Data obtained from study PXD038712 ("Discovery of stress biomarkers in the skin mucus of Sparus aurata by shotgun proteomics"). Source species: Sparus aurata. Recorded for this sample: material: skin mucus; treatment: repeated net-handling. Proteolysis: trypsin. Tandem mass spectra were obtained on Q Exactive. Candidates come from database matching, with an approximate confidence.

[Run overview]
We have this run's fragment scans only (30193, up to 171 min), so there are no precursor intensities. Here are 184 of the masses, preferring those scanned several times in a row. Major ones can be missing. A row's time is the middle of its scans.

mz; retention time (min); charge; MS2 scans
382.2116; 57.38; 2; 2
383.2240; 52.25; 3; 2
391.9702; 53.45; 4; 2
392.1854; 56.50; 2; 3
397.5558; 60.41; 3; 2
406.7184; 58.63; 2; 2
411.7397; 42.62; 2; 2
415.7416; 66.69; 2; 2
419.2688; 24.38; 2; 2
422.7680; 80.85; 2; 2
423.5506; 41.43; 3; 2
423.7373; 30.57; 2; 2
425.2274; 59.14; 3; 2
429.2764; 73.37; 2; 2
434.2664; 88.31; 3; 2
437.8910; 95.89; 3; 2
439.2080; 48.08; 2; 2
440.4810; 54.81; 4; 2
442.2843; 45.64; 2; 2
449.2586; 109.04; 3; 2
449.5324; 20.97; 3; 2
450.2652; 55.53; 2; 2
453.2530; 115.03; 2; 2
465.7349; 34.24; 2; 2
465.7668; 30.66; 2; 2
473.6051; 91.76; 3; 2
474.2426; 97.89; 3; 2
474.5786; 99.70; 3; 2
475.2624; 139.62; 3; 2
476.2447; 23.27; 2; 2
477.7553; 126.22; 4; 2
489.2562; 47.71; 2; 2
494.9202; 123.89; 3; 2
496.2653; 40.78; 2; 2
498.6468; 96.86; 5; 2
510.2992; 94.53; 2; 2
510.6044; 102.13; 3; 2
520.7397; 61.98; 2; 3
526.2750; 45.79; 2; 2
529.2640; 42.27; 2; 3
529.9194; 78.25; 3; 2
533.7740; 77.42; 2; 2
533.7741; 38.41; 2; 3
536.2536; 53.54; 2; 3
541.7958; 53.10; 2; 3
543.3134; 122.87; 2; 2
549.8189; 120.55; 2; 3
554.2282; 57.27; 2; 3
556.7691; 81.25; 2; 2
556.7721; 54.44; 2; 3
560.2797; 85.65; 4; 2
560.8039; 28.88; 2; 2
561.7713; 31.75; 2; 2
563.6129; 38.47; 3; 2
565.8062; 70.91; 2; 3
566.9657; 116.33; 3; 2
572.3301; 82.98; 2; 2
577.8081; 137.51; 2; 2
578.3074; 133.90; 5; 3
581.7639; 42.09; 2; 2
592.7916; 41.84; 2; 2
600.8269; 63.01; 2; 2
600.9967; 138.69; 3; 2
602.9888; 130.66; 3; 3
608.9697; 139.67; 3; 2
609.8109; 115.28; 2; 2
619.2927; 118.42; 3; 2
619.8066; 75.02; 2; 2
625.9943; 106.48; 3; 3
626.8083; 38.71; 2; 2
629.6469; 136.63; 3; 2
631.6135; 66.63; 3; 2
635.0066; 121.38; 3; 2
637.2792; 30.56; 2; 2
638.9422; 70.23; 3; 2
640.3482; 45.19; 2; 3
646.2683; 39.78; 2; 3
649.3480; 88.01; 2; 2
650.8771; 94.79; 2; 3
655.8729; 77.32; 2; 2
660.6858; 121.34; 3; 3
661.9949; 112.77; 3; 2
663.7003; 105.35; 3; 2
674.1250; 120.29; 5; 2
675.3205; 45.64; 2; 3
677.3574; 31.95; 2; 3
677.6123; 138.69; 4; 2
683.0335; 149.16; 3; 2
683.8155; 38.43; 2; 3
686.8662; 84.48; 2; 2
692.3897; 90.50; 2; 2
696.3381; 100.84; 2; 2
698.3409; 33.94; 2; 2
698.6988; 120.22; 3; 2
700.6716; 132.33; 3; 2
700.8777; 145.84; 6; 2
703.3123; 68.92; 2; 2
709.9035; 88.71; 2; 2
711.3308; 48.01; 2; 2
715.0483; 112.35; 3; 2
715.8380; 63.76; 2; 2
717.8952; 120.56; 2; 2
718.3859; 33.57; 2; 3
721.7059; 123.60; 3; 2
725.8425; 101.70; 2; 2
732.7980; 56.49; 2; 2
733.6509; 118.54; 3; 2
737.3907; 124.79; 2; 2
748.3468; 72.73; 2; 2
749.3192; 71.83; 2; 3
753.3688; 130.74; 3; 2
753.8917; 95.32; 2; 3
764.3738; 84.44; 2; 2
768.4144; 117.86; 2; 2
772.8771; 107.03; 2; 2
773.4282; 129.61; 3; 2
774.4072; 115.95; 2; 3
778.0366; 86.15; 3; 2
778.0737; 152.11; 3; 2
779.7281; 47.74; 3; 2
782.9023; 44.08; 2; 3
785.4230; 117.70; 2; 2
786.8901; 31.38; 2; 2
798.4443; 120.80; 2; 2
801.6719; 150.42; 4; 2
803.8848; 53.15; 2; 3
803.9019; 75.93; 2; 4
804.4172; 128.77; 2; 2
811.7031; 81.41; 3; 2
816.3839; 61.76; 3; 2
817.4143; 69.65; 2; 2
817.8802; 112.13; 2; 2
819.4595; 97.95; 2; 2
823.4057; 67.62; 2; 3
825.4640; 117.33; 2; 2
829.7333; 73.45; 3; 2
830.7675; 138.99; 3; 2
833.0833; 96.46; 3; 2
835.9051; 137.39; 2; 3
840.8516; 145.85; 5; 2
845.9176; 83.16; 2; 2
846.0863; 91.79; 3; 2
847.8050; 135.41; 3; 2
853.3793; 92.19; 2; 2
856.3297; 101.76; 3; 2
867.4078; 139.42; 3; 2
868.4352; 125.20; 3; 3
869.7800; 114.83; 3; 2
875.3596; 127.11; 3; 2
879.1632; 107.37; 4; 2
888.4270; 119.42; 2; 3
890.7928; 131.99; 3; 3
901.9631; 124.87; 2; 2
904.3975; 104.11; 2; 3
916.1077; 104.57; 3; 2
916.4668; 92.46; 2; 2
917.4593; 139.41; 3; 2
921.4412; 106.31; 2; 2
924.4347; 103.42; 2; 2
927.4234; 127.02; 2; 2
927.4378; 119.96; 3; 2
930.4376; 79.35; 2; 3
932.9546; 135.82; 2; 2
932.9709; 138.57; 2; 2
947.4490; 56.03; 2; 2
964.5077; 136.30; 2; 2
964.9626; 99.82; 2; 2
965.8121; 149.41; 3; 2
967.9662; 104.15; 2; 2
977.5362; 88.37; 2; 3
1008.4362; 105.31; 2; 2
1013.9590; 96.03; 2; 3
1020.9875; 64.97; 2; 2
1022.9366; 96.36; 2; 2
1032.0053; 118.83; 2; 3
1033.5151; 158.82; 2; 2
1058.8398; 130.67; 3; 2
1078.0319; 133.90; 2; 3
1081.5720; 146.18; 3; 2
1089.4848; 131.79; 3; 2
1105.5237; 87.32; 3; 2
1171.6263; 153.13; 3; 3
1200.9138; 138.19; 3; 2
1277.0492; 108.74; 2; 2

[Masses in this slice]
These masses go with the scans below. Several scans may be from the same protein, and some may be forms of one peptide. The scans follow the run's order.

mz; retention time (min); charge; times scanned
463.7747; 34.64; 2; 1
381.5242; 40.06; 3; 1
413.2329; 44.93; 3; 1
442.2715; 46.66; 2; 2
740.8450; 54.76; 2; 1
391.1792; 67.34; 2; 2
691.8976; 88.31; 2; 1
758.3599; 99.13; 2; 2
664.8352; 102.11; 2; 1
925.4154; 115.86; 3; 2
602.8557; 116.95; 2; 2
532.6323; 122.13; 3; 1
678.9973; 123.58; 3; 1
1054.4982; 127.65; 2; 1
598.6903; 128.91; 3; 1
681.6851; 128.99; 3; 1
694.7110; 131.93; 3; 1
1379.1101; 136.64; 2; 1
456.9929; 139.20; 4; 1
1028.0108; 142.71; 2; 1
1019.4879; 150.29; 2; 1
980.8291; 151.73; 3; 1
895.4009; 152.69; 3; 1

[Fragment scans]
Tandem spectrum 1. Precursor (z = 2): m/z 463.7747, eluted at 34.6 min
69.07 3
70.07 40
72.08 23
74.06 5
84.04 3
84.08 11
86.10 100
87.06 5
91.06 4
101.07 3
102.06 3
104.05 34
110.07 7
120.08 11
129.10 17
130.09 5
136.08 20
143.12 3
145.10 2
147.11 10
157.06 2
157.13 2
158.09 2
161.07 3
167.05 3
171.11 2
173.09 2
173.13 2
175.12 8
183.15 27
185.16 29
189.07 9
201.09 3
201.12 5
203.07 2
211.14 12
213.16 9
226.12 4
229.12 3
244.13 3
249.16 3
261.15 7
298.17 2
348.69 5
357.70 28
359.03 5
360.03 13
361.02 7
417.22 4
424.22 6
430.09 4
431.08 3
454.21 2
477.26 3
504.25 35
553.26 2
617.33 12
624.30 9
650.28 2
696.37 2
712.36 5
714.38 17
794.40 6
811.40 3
Best hit: LVPLSGGQR 0.99
From: C-1-tetrahydrofolate synthase, cytoplasmic (MTHFD1, A0A671XDP8)
Labelled peaks:
mz,ion
70.07,P immonium
72.08,V immonium
84.04,Q-NH3 immonium
86.10,L/I immonium
101.07,Q immonium
158.09,y_1-NH3
173.13,internal LS-CO
175.12,y_1
183.15,internal PL-CO
185.16,a_2
201.12,internal LS
211.14,internal PL
213.16,b_2
298.17,internal PLS
348.69,y_7-H2O^2
357.70,y_7^2
417.22,y_4
504.25,y_5
617.33,y_6
696.37,y_7-H2O
714.38,y_7

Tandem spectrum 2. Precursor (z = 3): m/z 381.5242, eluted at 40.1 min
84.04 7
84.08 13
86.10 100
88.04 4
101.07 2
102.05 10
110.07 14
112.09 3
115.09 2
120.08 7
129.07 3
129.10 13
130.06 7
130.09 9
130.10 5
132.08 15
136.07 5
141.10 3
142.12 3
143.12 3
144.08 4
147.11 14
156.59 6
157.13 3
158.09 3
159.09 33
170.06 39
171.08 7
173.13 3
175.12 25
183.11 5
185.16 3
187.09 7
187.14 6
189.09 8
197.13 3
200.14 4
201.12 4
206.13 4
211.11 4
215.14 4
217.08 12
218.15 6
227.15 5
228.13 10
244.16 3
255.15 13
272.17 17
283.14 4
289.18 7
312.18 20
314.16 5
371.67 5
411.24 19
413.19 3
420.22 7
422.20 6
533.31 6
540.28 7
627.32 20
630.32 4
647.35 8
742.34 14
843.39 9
Best hit: WITDSEVHR 0.99
From: a variant or close relative of Lipoxygenase domain-containing protein (LOC115591220, A0A671X1L3)
Labelled peaks:
mz,ion
84.04,E-H2O immonium
86.10,L/I immonium
88.04,D immonium
102.05,E immonium
110.07,H immonium
112.09,R-NH3 immonium
156.59,y_2^2
158.09,y_1-NH3
159.09,W immonium
175.12,y_1
187.14,internal IT-CO
189.09,internal TD-CO
197.13,internal IT-H2O
206.13,y_3^2
215.14,internal IT
217.08,internal TD
272.17,a_2
312.18,y_2
314.16,y_5^2
371.67,y_6^2
411.24,y_3
413.19,y_7-H2O^2
422.20,y_7^2
540.28,y_4
627.32,y_5
742.34,y_6
843.39,y_7

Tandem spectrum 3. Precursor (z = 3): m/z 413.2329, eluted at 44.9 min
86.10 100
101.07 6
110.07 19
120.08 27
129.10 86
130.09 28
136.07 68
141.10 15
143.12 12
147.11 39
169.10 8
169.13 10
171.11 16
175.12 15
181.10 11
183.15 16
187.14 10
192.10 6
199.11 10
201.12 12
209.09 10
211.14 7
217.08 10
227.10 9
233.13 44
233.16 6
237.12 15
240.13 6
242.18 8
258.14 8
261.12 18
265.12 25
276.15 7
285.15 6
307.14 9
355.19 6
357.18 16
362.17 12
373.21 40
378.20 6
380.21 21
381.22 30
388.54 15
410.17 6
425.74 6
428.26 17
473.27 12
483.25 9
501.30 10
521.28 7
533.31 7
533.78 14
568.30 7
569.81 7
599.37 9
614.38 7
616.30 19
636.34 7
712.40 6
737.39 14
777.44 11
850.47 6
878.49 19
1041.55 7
Best hit: VPYTYLKPEK 0.99
From: Lipoxygenase domain-containing protein (LOC115591220, A0A671X1L3)
Labelled peaks:
mz,ion
86.10,L/I immonium
129.10,y_1-H2O
130.09,y_1-NH3
136.07,Y immonium
147.11,y_1
169.13,a_2
258.14,y_2-H2O
276.15,y_2
355.19,y_3-H2O
362.17,internal PYT
373.21,y_3
378.20,internal TYL
380.21,y_9^3
501.30,y_4
521.28,y_8^2
569.81,y_9^2
614.38,y_5
737.39,b_6
777.44,y_6
878.49,y_7
1041.55,y_8

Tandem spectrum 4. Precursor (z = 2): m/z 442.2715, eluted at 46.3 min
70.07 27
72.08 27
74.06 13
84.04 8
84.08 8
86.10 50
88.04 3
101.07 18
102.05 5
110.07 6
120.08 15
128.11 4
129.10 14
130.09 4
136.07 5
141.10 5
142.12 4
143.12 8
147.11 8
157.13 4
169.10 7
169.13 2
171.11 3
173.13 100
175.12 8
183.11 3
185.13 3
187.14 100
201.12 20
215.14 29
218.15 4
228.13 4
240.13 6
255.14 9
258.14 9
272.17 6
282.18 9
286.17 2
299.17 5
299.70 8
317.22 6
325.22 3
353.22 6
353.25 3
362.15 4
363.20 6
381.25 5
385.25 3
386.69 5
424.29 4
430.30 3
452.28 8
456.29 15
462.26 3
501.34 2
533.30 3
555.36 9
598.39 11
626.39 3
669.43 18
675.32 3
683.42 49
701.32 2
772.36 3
Best hit: TVGAVALPR 0.99
From: T-complex protein 1 subunit theta (CCT8, A0A671WRU4)
Labelled peaks:
mz,ion
70.07,P immonium
72.08,V immonium
74.06,a_1
86.10,L/I immonium
143.12,internal AV-CO
157.13,internal AL-CO
171.11,internal AV
173.13,a_2
175.12,y_1
183.11,b_2-H2O
185.13,internal AL
201.12,b_2
228.13,internal VGA
240.13,b_3-H2O
255.14,y_2-NH3
258.14,b_3
272.17,y_2
282.18,internal ALP
299.17,internal GAVA
381.25,internal VALP
385.25,y_3
456.29,y_4
555.36,y_5
626.39,y_6
683.42,y_7
Probably co-isolated: TIAPALVAK/2 at m/z 442.28, with y_1 147.11, b_2 215.14, y_2 218.15, b_3 286.17, y_3 317.22, y_4 430.30, y_5 501.34, y_6 598.39, y_7 669.43

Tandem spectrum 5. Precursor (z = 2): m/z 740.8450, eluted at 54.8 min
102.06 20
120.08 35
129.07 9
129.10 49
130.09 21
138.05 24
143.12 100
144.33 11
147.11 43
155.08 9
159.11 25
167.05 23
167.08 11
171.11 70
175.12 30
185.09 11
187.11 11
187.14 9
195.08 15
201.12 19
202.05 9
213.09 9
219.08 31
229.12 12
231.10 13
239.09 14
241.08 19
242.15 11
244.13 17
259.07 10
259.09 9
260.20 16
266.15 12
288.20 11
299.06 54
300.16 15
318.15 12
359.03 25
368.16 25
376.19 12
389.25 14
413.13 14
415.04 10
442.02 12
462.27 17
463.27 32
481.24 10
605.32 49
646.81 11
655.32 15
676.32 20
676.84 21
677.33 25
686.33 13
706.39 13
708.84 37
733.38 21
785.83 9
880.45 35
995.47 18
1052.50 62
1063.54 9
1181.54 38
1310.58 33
Best hit: AVEEGDFQSETIR 0.90
From: Interferon-related developmental regulator 1 (IFRD1, A0A671YCL3)
Labelled peaks:
mz,ion
102.06,E immonium
120.08,F immonium
143.12,a_2
171.11,b_2
175.12,y_1
288.20,y_2
300.16,b_3
389.25,y_3
605.32,y_5
733.38,y_6
880.45,y_7
995.47,y_8
1052.50,y_9
1181.54,y_10
1310.58,y_11

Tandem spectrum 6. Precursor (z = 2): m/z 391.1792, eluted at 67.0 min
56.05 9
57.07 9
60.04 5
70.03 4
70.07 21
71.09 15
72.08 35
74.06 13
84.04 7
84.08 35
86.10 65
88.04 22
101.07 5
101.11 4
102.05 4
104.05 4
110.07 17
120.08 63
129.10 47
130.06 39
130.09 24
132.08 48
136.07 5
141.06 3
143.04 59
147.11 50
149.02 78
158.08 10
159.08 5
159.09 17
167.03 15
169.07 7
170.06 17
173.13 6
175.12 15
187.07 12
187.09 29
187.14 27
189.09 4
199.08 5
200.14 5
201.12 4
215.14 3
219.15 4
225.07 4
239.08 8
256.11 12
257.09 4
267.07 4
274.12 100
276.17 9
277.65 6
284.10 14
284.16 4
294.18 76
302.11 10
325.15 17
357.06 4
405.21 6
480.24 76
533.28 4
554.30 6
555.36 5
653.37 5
Best hit: none found

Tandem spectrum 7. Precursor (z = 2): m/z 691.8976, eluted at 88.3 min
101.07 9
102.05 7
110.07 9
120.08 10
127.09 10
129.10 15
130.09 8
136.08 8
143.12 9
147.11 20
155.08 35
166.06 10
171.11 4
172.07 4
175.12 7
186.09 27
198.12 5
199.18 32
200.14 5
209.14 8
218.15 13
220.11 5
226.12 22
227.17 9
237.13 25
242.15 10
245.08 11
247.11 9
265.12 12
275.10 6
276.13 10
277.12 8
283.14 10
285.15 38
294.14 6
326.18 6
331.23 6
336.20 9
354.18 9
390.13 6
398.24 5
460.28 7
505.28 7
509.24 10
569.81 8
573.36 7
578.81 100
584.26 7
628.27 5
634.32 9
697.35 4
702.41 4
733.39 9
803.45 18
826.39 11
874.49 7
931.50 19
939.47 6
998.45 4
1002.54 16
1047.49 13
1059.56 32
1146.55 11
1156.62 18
Best hit: LIPGAGATEIELAK 0.99
From: T-complex protein 1 subunit theta (CCT8, A0A671WRU4)
Labelled peaks:
mz,ion
102.05,E immonium
129.10,y_1-H2O
130.09,y_1-NH3
147.11,y_1
186.09,internal GAG
199.18,a_2
200.14,y_2-H2O
218.15,y_2
226.12,internal PGA
227.17,b_2
283.14,internal PGAG
331.23,y_3
354.18,internal PGAGA
460.28,y_4
569.81,y_12-H2O^2
573.36,y_5
578.81,y_12^2
803.45,y_7
874.49,y_8
931.50,y_9
1002.54,y_10
1059.56,y_11
1156.62,y_12

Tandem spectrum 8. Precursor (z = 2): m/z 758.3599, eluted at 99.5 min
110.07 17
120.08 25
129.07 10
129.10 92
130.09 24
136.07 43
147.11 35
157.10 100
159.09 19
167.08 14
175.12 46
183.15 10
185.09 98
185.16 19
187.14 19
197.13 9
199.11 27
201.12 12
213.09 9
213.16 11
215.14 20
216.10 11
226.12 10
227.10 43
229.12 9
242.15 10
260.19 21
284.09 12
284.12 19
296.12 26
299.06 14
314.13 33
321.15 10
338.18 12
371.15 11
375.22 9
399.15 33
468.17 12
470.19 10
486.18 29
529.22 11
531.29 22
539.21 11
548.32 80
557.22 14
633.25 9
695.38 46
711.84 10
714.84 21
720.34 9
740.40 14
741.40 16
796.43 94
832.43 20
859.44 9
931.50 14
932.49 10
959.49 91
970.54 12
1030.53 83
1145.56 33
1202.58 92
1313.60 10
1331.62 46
Best hit: SPEGDAYTFPIYR 0.99
From: Lipoxygenase domain-containing protein (LOC115591220, A0A671X1L3)
Labelled peaks:
mz,ion
120.08,F immonium
136.07,Y immonium
157.10,a_2
167.08,b_2-H2O
175.12,y_1
185.09,b_2
199.11,internal PE-CO
227.10,internal PE
284.12,internal PEG
296.12,b_3-H2O
314.13,b_3
321.15,y_2-NH3
338.18,y_2
371.15,b_4
399.15,internal PEGD
468.17,b_5-H2O
470.19,internal PEGDA
486.18,b_5
529.22,a_6
531.29,y_4-NH3
539.21,b_6-H2O
548.32,y_4
557.22,b_6
633.25,internal PEGDAY
695.38,y_5
714.84,y_12^2
796.43,y_6
959.49,y_7
1030.53,y_8
1145.56,y_9
1202.58,y_10
1313.60,y_11-H2O
1331.62,y_11

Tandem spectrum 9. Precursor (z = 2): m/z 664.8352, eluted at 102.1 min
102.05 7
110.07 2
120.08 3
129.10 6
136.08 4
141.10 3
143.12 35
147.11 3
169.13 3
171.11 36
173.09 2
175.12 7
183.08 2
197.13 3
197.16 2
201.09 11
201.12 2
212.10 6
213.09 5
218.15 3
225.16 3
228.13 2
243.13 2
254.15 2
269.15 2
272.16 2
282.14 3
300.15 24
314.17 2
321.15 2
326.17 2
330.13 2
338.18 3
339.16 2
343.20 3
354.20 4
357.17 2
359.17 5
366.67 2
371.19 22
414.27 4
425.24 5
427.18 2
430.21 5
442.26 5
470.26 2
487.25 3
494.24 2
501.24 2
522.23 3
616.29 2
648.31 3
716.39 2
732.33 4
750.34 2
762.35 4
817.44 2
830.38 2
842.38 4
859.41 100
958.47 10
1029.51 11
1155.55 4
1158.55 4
Best hit: GLEAVPNFYYR 0.99
From: Lipoxygenase domain-containing protein (LOC115591220, A0A671X1L3)
Labelled peaks:
mz,ion
102.05,E immonium
120.08,F immonium
136.08,Y immonium
143.12,a_2
169.13,internal VP-CO
171.11,b_2
173.09,internal EA-CO
175.12,y_1
183.08,internal EA-H2O
197.13,internal VP
201.09,internal EA
212.10,internal PN
243.13,internal LE
272.16,a_3
282.14,b_3-H2O
300.15,b_3
314.17,internal LEA
321.15,y_2-NH3
338.18,y_2
343.20,a_4
359.17,internal PNF
371.19,b_4
430.21,y_6^2
442.26,a_5
470.26,b_5
501.24,y_3
522.23,internal PNFY
648.31,y_4
762.35,y_5
842.38,y_6-NH3
859.41,y_6
958.47,y_7
1029.51,y_8
1158.55,y_9

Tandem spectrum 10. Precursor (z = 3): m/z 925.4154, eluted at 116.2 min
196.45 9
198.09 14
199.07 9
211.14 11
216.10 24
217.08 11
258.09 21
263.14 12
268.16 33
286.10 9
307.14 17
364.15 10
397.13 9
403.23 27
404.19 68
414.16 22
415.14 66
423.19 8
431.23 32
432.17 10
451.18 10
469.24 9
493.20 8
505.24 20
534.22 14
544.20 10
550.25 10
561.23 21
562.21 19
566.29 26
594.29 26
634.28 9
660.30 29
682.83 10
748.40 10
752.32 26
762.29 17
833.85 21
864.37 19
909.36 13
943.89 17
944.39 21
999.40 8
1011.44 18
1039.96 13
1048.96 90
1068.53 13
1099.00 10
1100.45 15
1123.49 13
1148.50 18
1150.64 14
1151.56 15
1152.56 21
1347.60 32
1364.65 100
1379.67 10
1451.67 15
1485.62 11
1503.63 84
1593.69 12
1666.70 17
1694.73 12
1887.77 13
Best hit: QSTDFVPLGYYPEEHFTEETPC(cam)K 0.99
From: Lipoxygenase domain-containing protein (LOC115591220, A0A671X1L3)
Labelled peaks:
mz,ion
198.09,b_2-H2O
199.07,b_2-NH3
211.14,internal PL
216.10,b_2
217.08,internal TD
258.09,internal PC(cam)
268.16,internal PLG
307.14,y_2
364.15,internal TDF
404.19,y_3
414.16,b_4-H2O
415.14,b_4-NH3
431.23,internal PLGY
432.17,b_4
451.18,internal STDF
493.20,internal PEEH
505.24,y_4
561.23,b_5-H2O
562.21,b_5-NH3
594.29,internal PLGYY
634.28,y_5
660.30,b_6-H2O
752.32,y_12^2
833.85,y_13^2
864.37,y_7
943.89,y_15^2
944.39,y_15^2+i
1011.44,y_8
1039.96,y_17-H2O^2
1048.96,y_17^2
1148.50,y_9
1485.62,y_12-H2O
1503.63,y_12
1666.70,y_13
Probably co-isolated: LANTSPDFQEMSLLER/2 at m/z 925.95, with y_6 748.40, y_9 1152.56, y_11 1364.65, y_12 1451.67

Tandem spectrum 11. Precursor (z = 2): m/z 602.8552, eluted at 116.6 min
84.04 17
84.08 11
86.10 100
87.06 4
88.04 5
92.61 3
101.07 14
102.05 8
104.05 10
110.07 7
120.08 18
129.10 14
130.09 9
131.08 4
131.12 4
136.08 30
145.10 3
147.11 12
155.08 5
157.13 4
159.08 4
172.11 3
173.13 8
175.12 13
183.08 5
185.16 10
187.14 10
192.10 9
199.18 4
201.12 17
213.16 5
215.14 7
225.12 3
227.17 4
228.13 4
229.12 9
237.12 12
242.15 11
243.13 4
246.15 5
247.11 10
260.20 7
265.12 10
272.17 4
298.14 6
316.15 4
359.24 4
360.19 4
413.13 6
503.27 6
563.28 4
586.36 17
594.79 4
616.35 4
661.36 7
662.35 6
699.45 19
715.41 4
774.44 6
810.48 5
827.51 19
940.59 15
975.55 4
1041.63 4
Best hit: YTLQINLLAR 0.65; else YTLQINILAR 0.30
The I/L forms fit the peaks equally well.
From: Lipoxygenase domain-containing protein (LOC115591220, A0A671X1L3)
Labelled peaks, taking the likeliest candidate:
mz,ion
84.04,Q-NH3 immonium
86.10,L/I immonium
87.06,N immonium
101.07,Q immonium
136.08,Y immonium
175.12,y_1
187.14,internal TL-CO
199.18,internal LL-CO
215.14,internal TL
227.17,internal LL
228.13,internal IN
237.12,a_2
242.15,internal LQ
246.15,y_2
247.11,b_2-H2O
265.12,b_2
359.24,y_3
360.19,b_3-H2O
586.36,y_5
699.45,y_6
810.48,y_7-NH3
827.51,y_7
940.59,y_8
1041.63,y_9

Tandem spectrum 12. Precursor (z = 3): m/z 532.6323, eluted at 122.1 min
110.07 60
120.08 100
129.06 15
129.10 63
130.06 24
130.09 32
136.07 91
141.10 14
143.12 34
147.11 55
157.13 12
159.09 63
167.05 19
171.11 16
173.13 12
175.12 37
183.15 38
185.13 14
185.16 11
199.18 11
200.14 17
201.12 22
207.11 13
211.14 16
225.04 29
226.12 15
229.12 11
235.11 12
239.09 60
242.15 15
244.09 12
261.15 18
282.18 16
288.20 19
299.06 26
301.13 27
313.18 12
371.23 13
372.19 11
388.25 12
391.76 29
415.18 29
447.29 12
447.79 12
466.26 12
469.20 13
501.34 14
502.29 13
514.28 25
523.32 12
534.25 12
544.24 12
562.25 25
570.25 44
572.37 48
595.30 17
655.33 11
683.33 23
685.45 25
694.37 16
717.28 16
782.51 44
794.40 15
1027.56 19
Best hit: TPQNELMPIAIQLK 0.80; else TPQDQLMPIAIQLK 0.15
The evidence is split between these peptides.
From: Lipoxygenase domain-containing protein (LOC115591220, A0A671X1L3), if the peptide is right
Labelled peaks, taking the likeliest candidate:
mz,ion
129.10,y_1-H2O
130.09,y_1-NH3
147.11,y_1
171.11,a_2
282.18,internal PIA
313.18,internal AIQ
371.23,y_3-NH3
388.25,y_3
391.76,y_7^2
469.20,internal PQNE
501.34,y_4
523.32,internal PIAIQ
570.25,b_5
572.37,y_5
655.33,a_6
683.33,b_6
685.45,y_6
782.51,y_7

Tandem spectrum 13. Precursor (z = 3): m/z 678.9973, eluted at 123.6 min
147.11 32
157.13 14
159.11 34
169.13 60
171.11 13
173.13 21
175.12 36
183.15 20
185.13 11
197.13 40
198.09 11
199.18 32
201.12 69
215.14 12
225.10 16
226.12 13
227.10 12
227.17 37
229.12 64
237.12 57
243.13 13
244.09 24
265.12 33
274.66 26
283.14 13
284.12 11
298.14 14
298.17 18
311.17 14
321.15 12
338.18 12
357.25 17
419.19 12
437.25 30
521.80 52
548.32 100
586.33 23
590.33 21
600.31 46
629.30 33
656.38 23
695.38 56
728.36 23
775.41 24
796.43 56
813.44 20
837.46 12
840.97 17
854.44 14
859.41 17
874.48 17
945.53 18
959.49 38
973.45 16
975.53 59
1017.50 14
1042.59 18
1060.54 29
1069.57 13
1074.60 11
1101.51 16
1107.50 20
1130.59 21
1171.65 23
Best hit: VEVNSPEGYTYTFPIYR 0.99
From: a variant or close relative of Lipoxygenase domain-containing protein (LOC115591220, A0A671X1L3)
Labelled peaks:
mz,ion
175.12,y_1
201.12,a_2
229.12,b_2
274.66,y_4^2
284.12,internal PEG
321.15,y_2-NH3
338.18,y_2
548.32,y_4
695.38,y_5
796.43,y_6
959.49,y_7
1060.54,y_8

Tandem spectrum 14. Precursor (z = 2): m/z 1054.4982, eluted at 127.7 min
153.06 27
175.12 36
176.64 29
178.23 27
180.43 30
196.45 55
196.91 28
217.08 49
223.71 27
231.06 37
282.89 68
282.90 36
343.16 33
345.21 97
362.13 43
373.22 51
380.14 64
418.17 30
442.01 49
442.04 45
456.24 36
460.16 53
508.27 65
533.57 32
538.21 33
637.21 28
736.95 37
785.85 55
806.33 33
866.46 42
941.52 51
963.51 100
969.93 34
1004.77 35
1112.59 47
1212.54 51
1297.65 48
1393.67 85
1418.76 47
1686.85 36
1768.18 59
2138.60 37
Best hit: YTDMTSLDAFPSSAIYPTK 0.90
From: DNA replication licensing factor MCM3 (MCM3, A0A671WTF9)
Labelled peaks:
mz,ion
343.16,internal PSSA
345.21,y_3
362.13,b_3-H2O
380.14,b_3
456.24,internal PSSAI
508.27,y_4
866.46,y_8
963.51,y_9

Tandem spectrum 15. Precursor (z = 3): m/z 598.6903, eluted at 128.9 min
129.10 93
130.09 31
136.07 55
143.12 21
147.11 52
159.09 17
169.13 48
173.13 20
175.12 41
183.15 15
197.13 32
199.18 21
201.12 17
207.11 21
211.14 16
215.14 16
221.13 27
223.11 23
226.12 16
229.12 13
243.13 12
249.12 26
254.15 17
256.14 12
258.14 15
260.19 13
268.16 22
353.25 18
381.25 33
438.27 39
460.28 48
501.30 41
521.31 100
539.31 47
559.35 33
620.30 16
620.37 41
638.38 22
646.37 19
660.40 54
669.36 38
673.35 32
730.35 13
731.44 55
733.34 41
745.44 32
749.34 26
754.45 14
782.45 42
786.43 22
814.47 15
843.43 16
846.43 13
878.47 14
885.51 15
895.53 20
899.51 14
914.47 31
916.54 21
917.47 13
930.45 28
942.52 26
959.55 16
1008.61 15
Best hit: IRGDINILLIGDPSVAK 0.99
From: DNA replication licensing factor MCM3 (MCM3, A0A671WTF9)
Labelled peaks:
mz,ion
129.10,y_1-H2O
130.09,y_1-NH3
147.11,y_1
201.12,y_2-NH3
258.14,internal SVA
501.30,y_5
620.37,y_12^2
669.36,b_6
673.35,y_7
754.45,a_7
782.45,b_7
786.43,y_8
895.53,b_8
899.51,y_9
1008.61,b_9
Probably co-isolated: KYSPQEIAM(ox)ATVTALR/3 at m/z 598.98, with y_1 175.12, y_4 460.28, y_5 559.35, y_6 660.40, y_7 731.44, b_6 733.34, b_7 846.43, y_8 878.47, b_8 917.47

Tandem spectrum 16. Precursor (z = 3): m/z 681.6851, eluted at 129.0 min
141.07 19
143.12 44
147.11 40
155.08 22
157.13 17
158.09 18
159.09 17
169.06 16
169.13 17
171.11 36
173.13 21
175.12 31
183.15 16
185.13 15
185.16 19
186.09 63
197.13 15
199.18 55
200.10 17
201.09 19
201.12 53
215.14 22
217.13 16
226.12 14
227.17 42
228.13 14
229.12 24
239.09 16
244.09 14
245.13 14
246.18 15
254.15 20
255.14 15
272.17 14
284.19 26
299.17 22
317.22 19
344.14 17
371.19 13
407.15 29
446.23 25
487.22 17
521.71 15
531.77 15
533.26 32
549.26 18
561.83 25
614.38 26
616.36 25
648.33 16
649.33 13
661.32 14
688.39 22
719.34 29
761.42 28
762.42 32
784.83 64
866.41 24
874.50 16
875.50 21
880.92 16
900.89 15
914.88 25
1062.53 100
Best hit: GLIYQDYKPVFWSPSSR 0.99
From: Isoleucine--tRNA ligase, mitochondrial (IARS2, A0A671VXN5)
Labelled peaks:
mz,ion
143.12,a_2
158.09,y_1-NH3
159.09,W immonium
171.11,b_2
175.12,y_1
284.19,b_3
407.15,internal YQD
446.23,y_4
531.77,y_9^2
533.26,y_5
719.34,y_6
866.41,y_7
1062.53,y_9

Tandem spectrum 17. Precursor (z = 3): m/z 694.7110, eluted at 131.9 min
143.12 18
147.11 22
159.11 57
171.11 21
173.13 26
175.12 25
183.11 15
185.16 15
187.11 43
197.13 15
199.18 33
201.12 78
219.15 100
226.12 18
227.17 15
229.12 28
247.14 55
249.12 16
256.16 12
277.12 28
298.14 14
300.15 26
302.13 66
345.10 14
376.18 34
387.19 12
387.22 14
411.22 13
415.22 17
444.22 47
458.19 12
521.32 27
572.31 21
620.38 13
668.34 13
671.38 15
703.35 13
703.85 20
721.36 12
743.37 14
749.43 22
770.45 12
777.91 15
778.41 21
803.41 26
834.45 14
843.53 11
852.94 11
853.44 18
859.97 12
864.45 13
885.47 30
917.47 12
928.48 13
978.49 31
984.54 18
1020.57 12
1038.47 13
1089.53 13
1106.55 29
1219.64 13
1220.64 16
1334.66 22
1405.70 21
Best hit: SVDIILDNDLVDVVKPGDR 0.90
From: DNA replication licensing factor MCM3 (MCM3, A0A671WTF9)
Labelled peaks:
mz,ion
159.11,a_2
175.12,y_1
187.11,b_2
302.13,b_3
345.10,internal DND
387.22,a_4
415.22,b_4
444.22,y_4
458.19,internal LDND
572.31,y_5
671.38,y_6
721.36,y_13^2
770.45,y_7
777.91,y_14^2
778.41,y_14^2+i
834.45,y_15^2
859.97,b_16-NH3^2
885.47,y_8
984.54,y_9

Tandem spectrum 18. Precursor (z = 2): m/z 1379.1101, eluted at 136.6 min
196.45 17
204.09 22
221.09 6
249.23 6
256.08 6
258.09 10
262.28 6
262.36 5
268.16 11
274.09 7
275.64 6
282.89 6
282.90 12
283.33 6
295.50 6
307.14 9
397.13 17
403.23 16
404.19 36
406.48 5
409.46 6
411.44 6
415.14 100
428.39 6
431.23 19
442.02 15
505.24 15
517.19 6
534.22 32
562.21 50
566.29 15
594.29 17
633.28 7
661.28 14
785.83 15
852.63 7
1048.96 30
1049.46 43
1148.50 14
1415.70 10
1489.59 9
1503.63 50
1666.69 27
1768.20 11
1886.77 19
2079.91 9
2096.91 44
Against scan 10, this peptide measures about 17.02 Da lighter. Shared peaks include scan 10's y_2, y_3, y_4, y_9, y_12, y_13 and y_17^2. Shifted by that mass: scan 10's b_4 to 415.14.
Best hit: (pyro)-QSTDFVPLGYYPEEHFTEETPC(cam)K 0.90
From: Lipoxygenase domain-containing protein (LOC115591220, A0A671X1L3)
Labelled peaks:
mz,ion
221.09,internal GY
258.09,internal PC(cam)
268.16,internal PLG
307.14,y_2
397.13,b_4-H2O
404.19,y_3
415.14,b_4
431.23,internal PLGY
505.24,y_4
534.22,a_5
562.21,b_5
594.29,internal PLGYY
633.28,a_6
661.28,b_6
1048.96,y_17^2
1049.46,y_17^2+i
1148.50,y_9
1503.63,y_12
1666.69,y_13
1886.77,y_15
2096.91,y_17

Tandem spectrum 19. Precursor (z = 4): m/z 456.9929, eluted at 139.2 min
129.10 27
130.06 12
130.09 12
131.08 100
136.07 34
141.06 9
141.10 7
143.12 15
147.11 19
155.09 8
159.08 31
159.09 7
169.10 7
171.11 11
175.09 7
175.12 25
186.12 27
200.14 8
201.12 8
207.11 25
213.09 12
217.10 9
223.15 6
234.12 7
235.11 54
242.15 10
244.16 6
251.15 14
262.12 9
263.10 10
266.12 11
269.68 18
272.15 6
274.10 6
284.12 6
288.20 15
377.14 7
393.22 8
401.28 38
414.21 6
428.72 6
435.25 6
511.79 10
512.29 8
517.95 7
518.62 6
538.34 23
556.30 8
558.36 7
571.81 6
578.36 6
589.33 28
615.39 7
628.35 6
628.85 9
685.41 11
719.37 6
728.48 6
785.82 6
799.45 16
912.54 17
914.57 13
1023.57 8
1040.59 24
Best hit: SADFNLHQLNFHLLR 0.99
From: a variant or close relative of Lipoxygenase domain-containing protein (LOC115591220, A0A671X1L3)
Labelled peaks:
mz,ion
131.08,a_2
141.06,b_2-H2O
159.08,b_2
175.12,y_1
223.15,internal LH-CO
234.12,internal FN-CO
235.11,internal DF-CO
242.15,internal QL
251.15,internal LH
262.12,internal FN
263.10,internal DF
266.12,internal HQ
269.68,y_4^2
274.10,b_3
288.20,y_2
377.14,internal DFN
393.22,y_9^3
401.28,y_3
512.29,y_8-NH3^2
517.95,y_12^3
538.34,y_4
556.30,y_13^3
589.33,y_9^2
685.41,y_5
799.45,y_6
912.54,y_7
1023.57,y_8-NH3
1040.59,y_8

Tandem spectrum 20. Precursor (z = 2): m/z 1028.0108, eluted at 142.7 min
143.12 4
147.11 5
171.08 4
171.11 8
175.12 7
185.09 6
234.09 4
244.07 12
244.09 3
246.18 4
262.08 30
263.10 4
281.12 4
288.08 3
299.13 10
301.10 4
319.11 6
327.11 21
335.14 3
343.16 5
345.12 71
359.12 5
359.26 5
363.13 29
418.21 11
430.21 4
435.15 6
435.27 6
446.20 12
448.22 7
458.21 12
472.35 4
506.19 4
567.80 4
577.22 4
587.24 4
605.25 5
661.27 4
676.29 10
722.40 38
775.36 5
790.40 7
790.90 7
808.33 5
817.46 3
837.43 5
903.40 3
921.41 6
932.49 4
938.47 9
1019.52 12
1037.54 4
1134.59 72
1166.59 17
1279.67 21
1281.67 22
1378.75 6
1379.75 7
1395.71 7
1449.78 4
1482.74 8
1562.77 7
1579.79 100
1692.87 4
Best hit: C(cam)TTLPSNFPVTDGMVFLR 0.90
From: a variant or close relative of Lipoxygenase domain-containing protein (LOC115591220, A0A671X1L3)
Labelled peaks:
mz,ion
175.12,y_1
185.09,internal PS
234.09,a_2
244.07,b_2-H2O
262.08,b_2
281.12,internal PSN-H2O
299.13,internal PSN
335.14,a_3
345.12,b_3-H2O
363.13,b_3
435.27,y_3
446.20,internal PSNF
458.21,b_4-H2O
567.80,y_10^2
722.40,y_6
790.40,y_14^2
790.90,y_14^2+i
837.43,y_7
903.40,b_8-H2O
921.41,b_8
938.47,y_8
1019.52,y_9-H2O
1037.54,y_9
1134.59,y_10
1281.67,y_11
1395.71,y_12
1482.74,y_13
1562.77,y_14-NH3
1579.79,y_14
1692.87,y_15

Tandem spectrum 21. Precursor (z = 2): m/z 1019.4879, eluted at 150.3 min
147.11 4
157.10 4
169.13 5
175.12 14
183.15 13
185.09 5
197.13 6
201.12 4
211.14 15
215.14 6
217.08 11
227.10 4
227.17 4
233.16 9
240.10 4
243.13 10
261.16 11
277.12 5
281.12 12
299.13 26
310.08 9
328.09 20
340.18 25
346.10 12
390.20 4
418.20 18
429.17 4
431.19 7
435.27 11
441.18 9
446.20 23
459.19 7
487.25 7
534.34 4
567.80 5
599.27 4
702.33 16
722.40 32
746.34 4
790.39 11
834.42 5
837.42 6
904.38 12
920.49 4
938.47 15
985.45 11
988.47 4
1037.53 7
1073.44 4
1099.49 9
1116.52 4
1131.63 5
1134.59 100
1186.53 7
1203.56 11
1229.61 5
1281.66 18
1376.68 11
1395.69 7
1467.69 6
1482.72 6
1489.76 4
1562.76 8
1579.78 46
Relative to scan 20, the neutral mass is about 17.05 Da lighter. Recurring here: scan 20's y_9, y_10, y_10^2, y_11, y_12, y_13, y_14 and y_14^2. Shifted by that mass: that scan's b_8 to 904.38.
Best hit: C(pyrocam)TTLPSNFPVTDGMVFLR 0.70
From: a variant or close relative of Lipoxygenase domain-containing protein (LOC115591220, A0A671X1L3), if the peptide is right
Labelled peaks:
mz,ion
157.10,internal PS-CO
169.13,internal PV-CO
175.12,y_1
183.15,internal LP-CO
185.09,internal PS
197.13,internal PV
201.12,internal VT
211.14,internal LP
215.14,internal TL
217.08,internal TD
233.16,internal FL-CO
261.16,internal FL
281.12,internal PSN-H2O
299.13,internal PSN
328.09,b_3-H2O
346.10,b_3
431.19,a_4
435.27,y_3
441.18,b_4-H2O
446.20,internal PSNF
459.19,b_4
534.34,y_4
567.80,y_10^2
722.40,y_6
790.39,y_14^2
837.42,y_7
904.38,b_8
938.47,y_8
1037.53,y_9
1134.59,y_10
1281.66,y_11
1395.69,y_12
1482.72,y_13
1562.76,y_14-NH3
1579.78,y_14

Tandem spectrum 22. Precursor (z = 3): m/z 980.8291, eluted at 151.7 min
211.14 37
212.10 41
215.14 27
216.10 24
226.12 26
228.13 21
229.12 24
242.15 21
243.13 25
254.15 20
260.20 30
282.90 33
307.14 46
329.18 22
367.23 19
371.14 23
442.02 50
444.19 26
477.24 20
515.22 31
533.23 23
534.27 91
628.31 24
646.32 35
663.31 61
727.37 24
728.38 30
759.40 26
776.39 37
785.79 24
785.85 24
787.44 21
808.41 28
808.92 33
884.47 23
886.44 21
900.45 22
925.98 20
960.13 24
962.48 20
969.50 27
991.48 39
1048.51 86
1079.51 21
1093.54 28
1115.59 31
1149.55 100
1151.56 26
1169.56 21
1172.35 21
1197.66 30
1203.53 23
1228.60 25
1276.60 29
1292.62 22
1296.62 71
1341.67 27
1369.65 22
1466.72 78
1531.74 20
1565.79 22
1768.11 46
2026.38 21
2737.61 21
Best hit: TASMAALLGTELESVGLFTGSQLEGGIC(cam)K 0.99
From: Isoleucine--tRNA ligase, mitochondrial (IARS2, A0A671VXN5)
Labelled peaks:
mz,ion
215.14,internal EL-CO
216.10,internal SQ
228.13,internal GGI
242.15,internal QL
243.13,internal EL
307.14,y_2
329.18,internal SQL
444.19,b_5-H2O
477.24,y_4
515.22,b_6-H2O
533.23,b_6
534.27,y_5
628.31,b_7-H2O
646.32,b_7
663.31,y_6
759.40,b_8
776.39,y_7
886.44,y_8-H2O
991.48,y_9
1048.51,y_10
1149.55,y_11
1296.62,y_12
1466.72,y_14
1531.74,b_16
1565.79,y_15

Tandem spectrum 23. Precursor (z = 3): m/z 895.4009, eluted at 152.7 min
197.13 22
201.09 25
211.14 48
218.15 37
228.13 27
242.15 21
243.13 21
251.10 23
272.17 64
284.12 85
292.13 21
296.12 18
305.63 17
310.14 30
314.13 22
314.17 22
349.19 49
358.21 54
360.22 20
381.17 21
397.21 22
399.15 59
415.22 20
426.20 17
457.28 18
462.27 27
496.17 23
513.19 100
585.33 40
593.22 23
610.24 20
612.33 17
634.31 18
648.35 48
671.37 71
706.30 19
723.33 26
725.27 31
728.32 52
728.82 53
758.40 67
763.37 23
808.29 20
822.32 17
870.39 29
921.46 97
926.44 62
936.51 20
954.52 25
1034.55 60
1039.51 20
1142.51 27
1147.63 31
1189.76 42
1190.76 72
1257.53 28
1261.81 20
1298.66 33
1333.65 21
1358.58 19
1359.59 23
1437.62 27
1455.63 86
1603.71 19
Best hit: (pyro)-QTPADDNPIFFPTDSEYDWLMAK 0.99
From: Lipoxygenase domain-containing protein (LOC115591220, A0A671X1L3)
Labelled peaks:
mz,ion
218.15,y_2
284.12,internal PAD
292.13,b_3-H2O
296.12,internal PTD-H2O
310.14,b_3
314.13,internal PTD
349.19,y_3
358.21,internal PIF
381.17,b_4
399.15,internal PADD
462.27,y_4
513.19,internal PADDN
593.22,b_6-H2O
610.24,internal PADDNP
648.35,y_5
725.27,b_7
728.32,y_12^2
728.82,y_12^2+i
763.37,y_6
822.32,b_8
926.44,y_7
1142.51,y_9
1257.53,y_10
1358.58,y_11
1359.59,y_11+i
1437.62,y_12-H2O
1455.63,y_12
Probably co-isolated: AEIANLQTIPLFVQLLYSPVDNVK/3 at m/z 895.84, with b_2 201.09, b_3 314.17, y_3 360.22, b_6 612.33, y_6 671.37, y_7 758.40, y_8 921.46, b_9 954.52, y_9 1034.55, y_10 1147.63

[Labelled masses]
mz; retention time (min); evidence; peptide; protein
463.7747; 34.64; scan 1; LVPLSGGQR; MTHFD1
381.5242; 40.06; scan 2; WITDSEVHR; a variant or close relative of Lipoxygenase domain-containing protein (A0A671X1L3)
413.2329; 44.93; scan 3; VPYTYLKPEK; Lipoxygenase domain-containing protein (A0A671X1L3)
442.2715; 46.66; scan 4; TVGAVALPR; CCT8
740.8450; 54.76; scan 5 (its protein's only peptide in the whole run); AVEEGDFQSETIR; IFRD1 (rests on one peptide)
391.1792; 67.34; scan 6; not assigned; -
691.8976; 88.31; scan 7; LIPGAGATEIELAK; CCT8
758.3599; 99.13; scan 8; SPEGDAYTFPIYR; Lipoxygenase domain-containing protein (A0A671X1L3)
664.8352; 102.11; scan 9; GLEAVPNFYYR; Lipoxygenase domain-containing protein (A0A671X1L3)
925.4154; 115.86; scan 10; QSTDFVPLGYYPEEHFTEETPC(cam)K; Lipoxygenase domain-containing protein (A0A671X1L3)
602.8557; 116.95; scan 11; YTLQINLLAR (I or L uncertain); Lipoxygenase domain-containing protein (A0A671X1L3)
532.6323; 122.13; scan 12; TPQNELMPIAIQLK (uncertain); Lipoxygenase domain-containing protein (A0A671X1L3), if the peptide is right
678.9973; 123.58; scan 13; VEVNSPEGYTYTFPIYR; a variant or close relative of Lipoxygenase domain-containing protein (A0A671X1L3)
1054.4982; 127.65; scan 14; YTDMTSLDAFPSSAIYPTK; MCM3
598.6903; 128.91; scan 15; IRGDINILLIGDPSVAK; MCM3
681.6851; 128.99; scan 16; GLIYQDYKPVFWSPSSR; IARS2
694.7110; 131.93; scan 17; SVDIILDNDLVDVVKPGDR; MCM3
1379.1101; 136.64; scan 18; (pyro)-QSTDFVPLGYYPEEHFTEETPC(cam)K; Lipoxygenase domain-containing protein (A0A671X1L3)
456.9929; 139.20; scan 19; SADFNLHQLNFHLLR; a variant or close relative of Lipoxygenase domain-containing protein (A0A671X1L3)
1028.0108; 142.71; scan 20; C(cam)TTLPSNFPVTDGMVFLR; a variant or close relative of Lipoxygenase domain-containing protein (A0A671X1L3)
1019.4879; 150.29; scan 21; C(pyrocam)TTLPSNFPVTDGMVFLR (uncertain); a variant or close relative of Lipoxygenase domain-containing protein (A0A671X1L3), if the peptide is right
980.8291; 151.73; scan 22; TASMAALLGTELESVGLFTGSQLEGGIC(cam)K; IARS2
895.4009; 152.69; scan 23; (pyro)-QTPADDNPIFFPTDSEYDWLMAK; Lipoxygenase domain-containing protein (A0A671X1L3)

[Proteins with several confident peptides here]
- Scans 2, 3, 8, 9, 10, 11, 13, 18, 19, 20 and 23: 10 peptides of Lipoxygenase domain-containing protein (LOC115591220, A0A671X1L3) or of its close relatives. Scans 12 and 21 may belong here too.
- Scans 4 and 7: 2 peptides of T-complex protein 1 subunit theta (CCT8, A0A671WRU4). These scans cover residues 327-335 and 408-421 of its 557 residues.
- Scans 14, 15 and 17: 3 peptides of DNA replication licensing factor MCM3 (MCM3, A0A671WTF9). These scans cover residues 161-179, 218-236 and 337-353 of its 817 residues.
- Scans 16 and 22: 2 peptides of Isoleucine--tRNA ligase, mitochondrial (IARS2, A0A671VXN5). These scans cover residues 232-248 and 335-363 of its 1037 residues.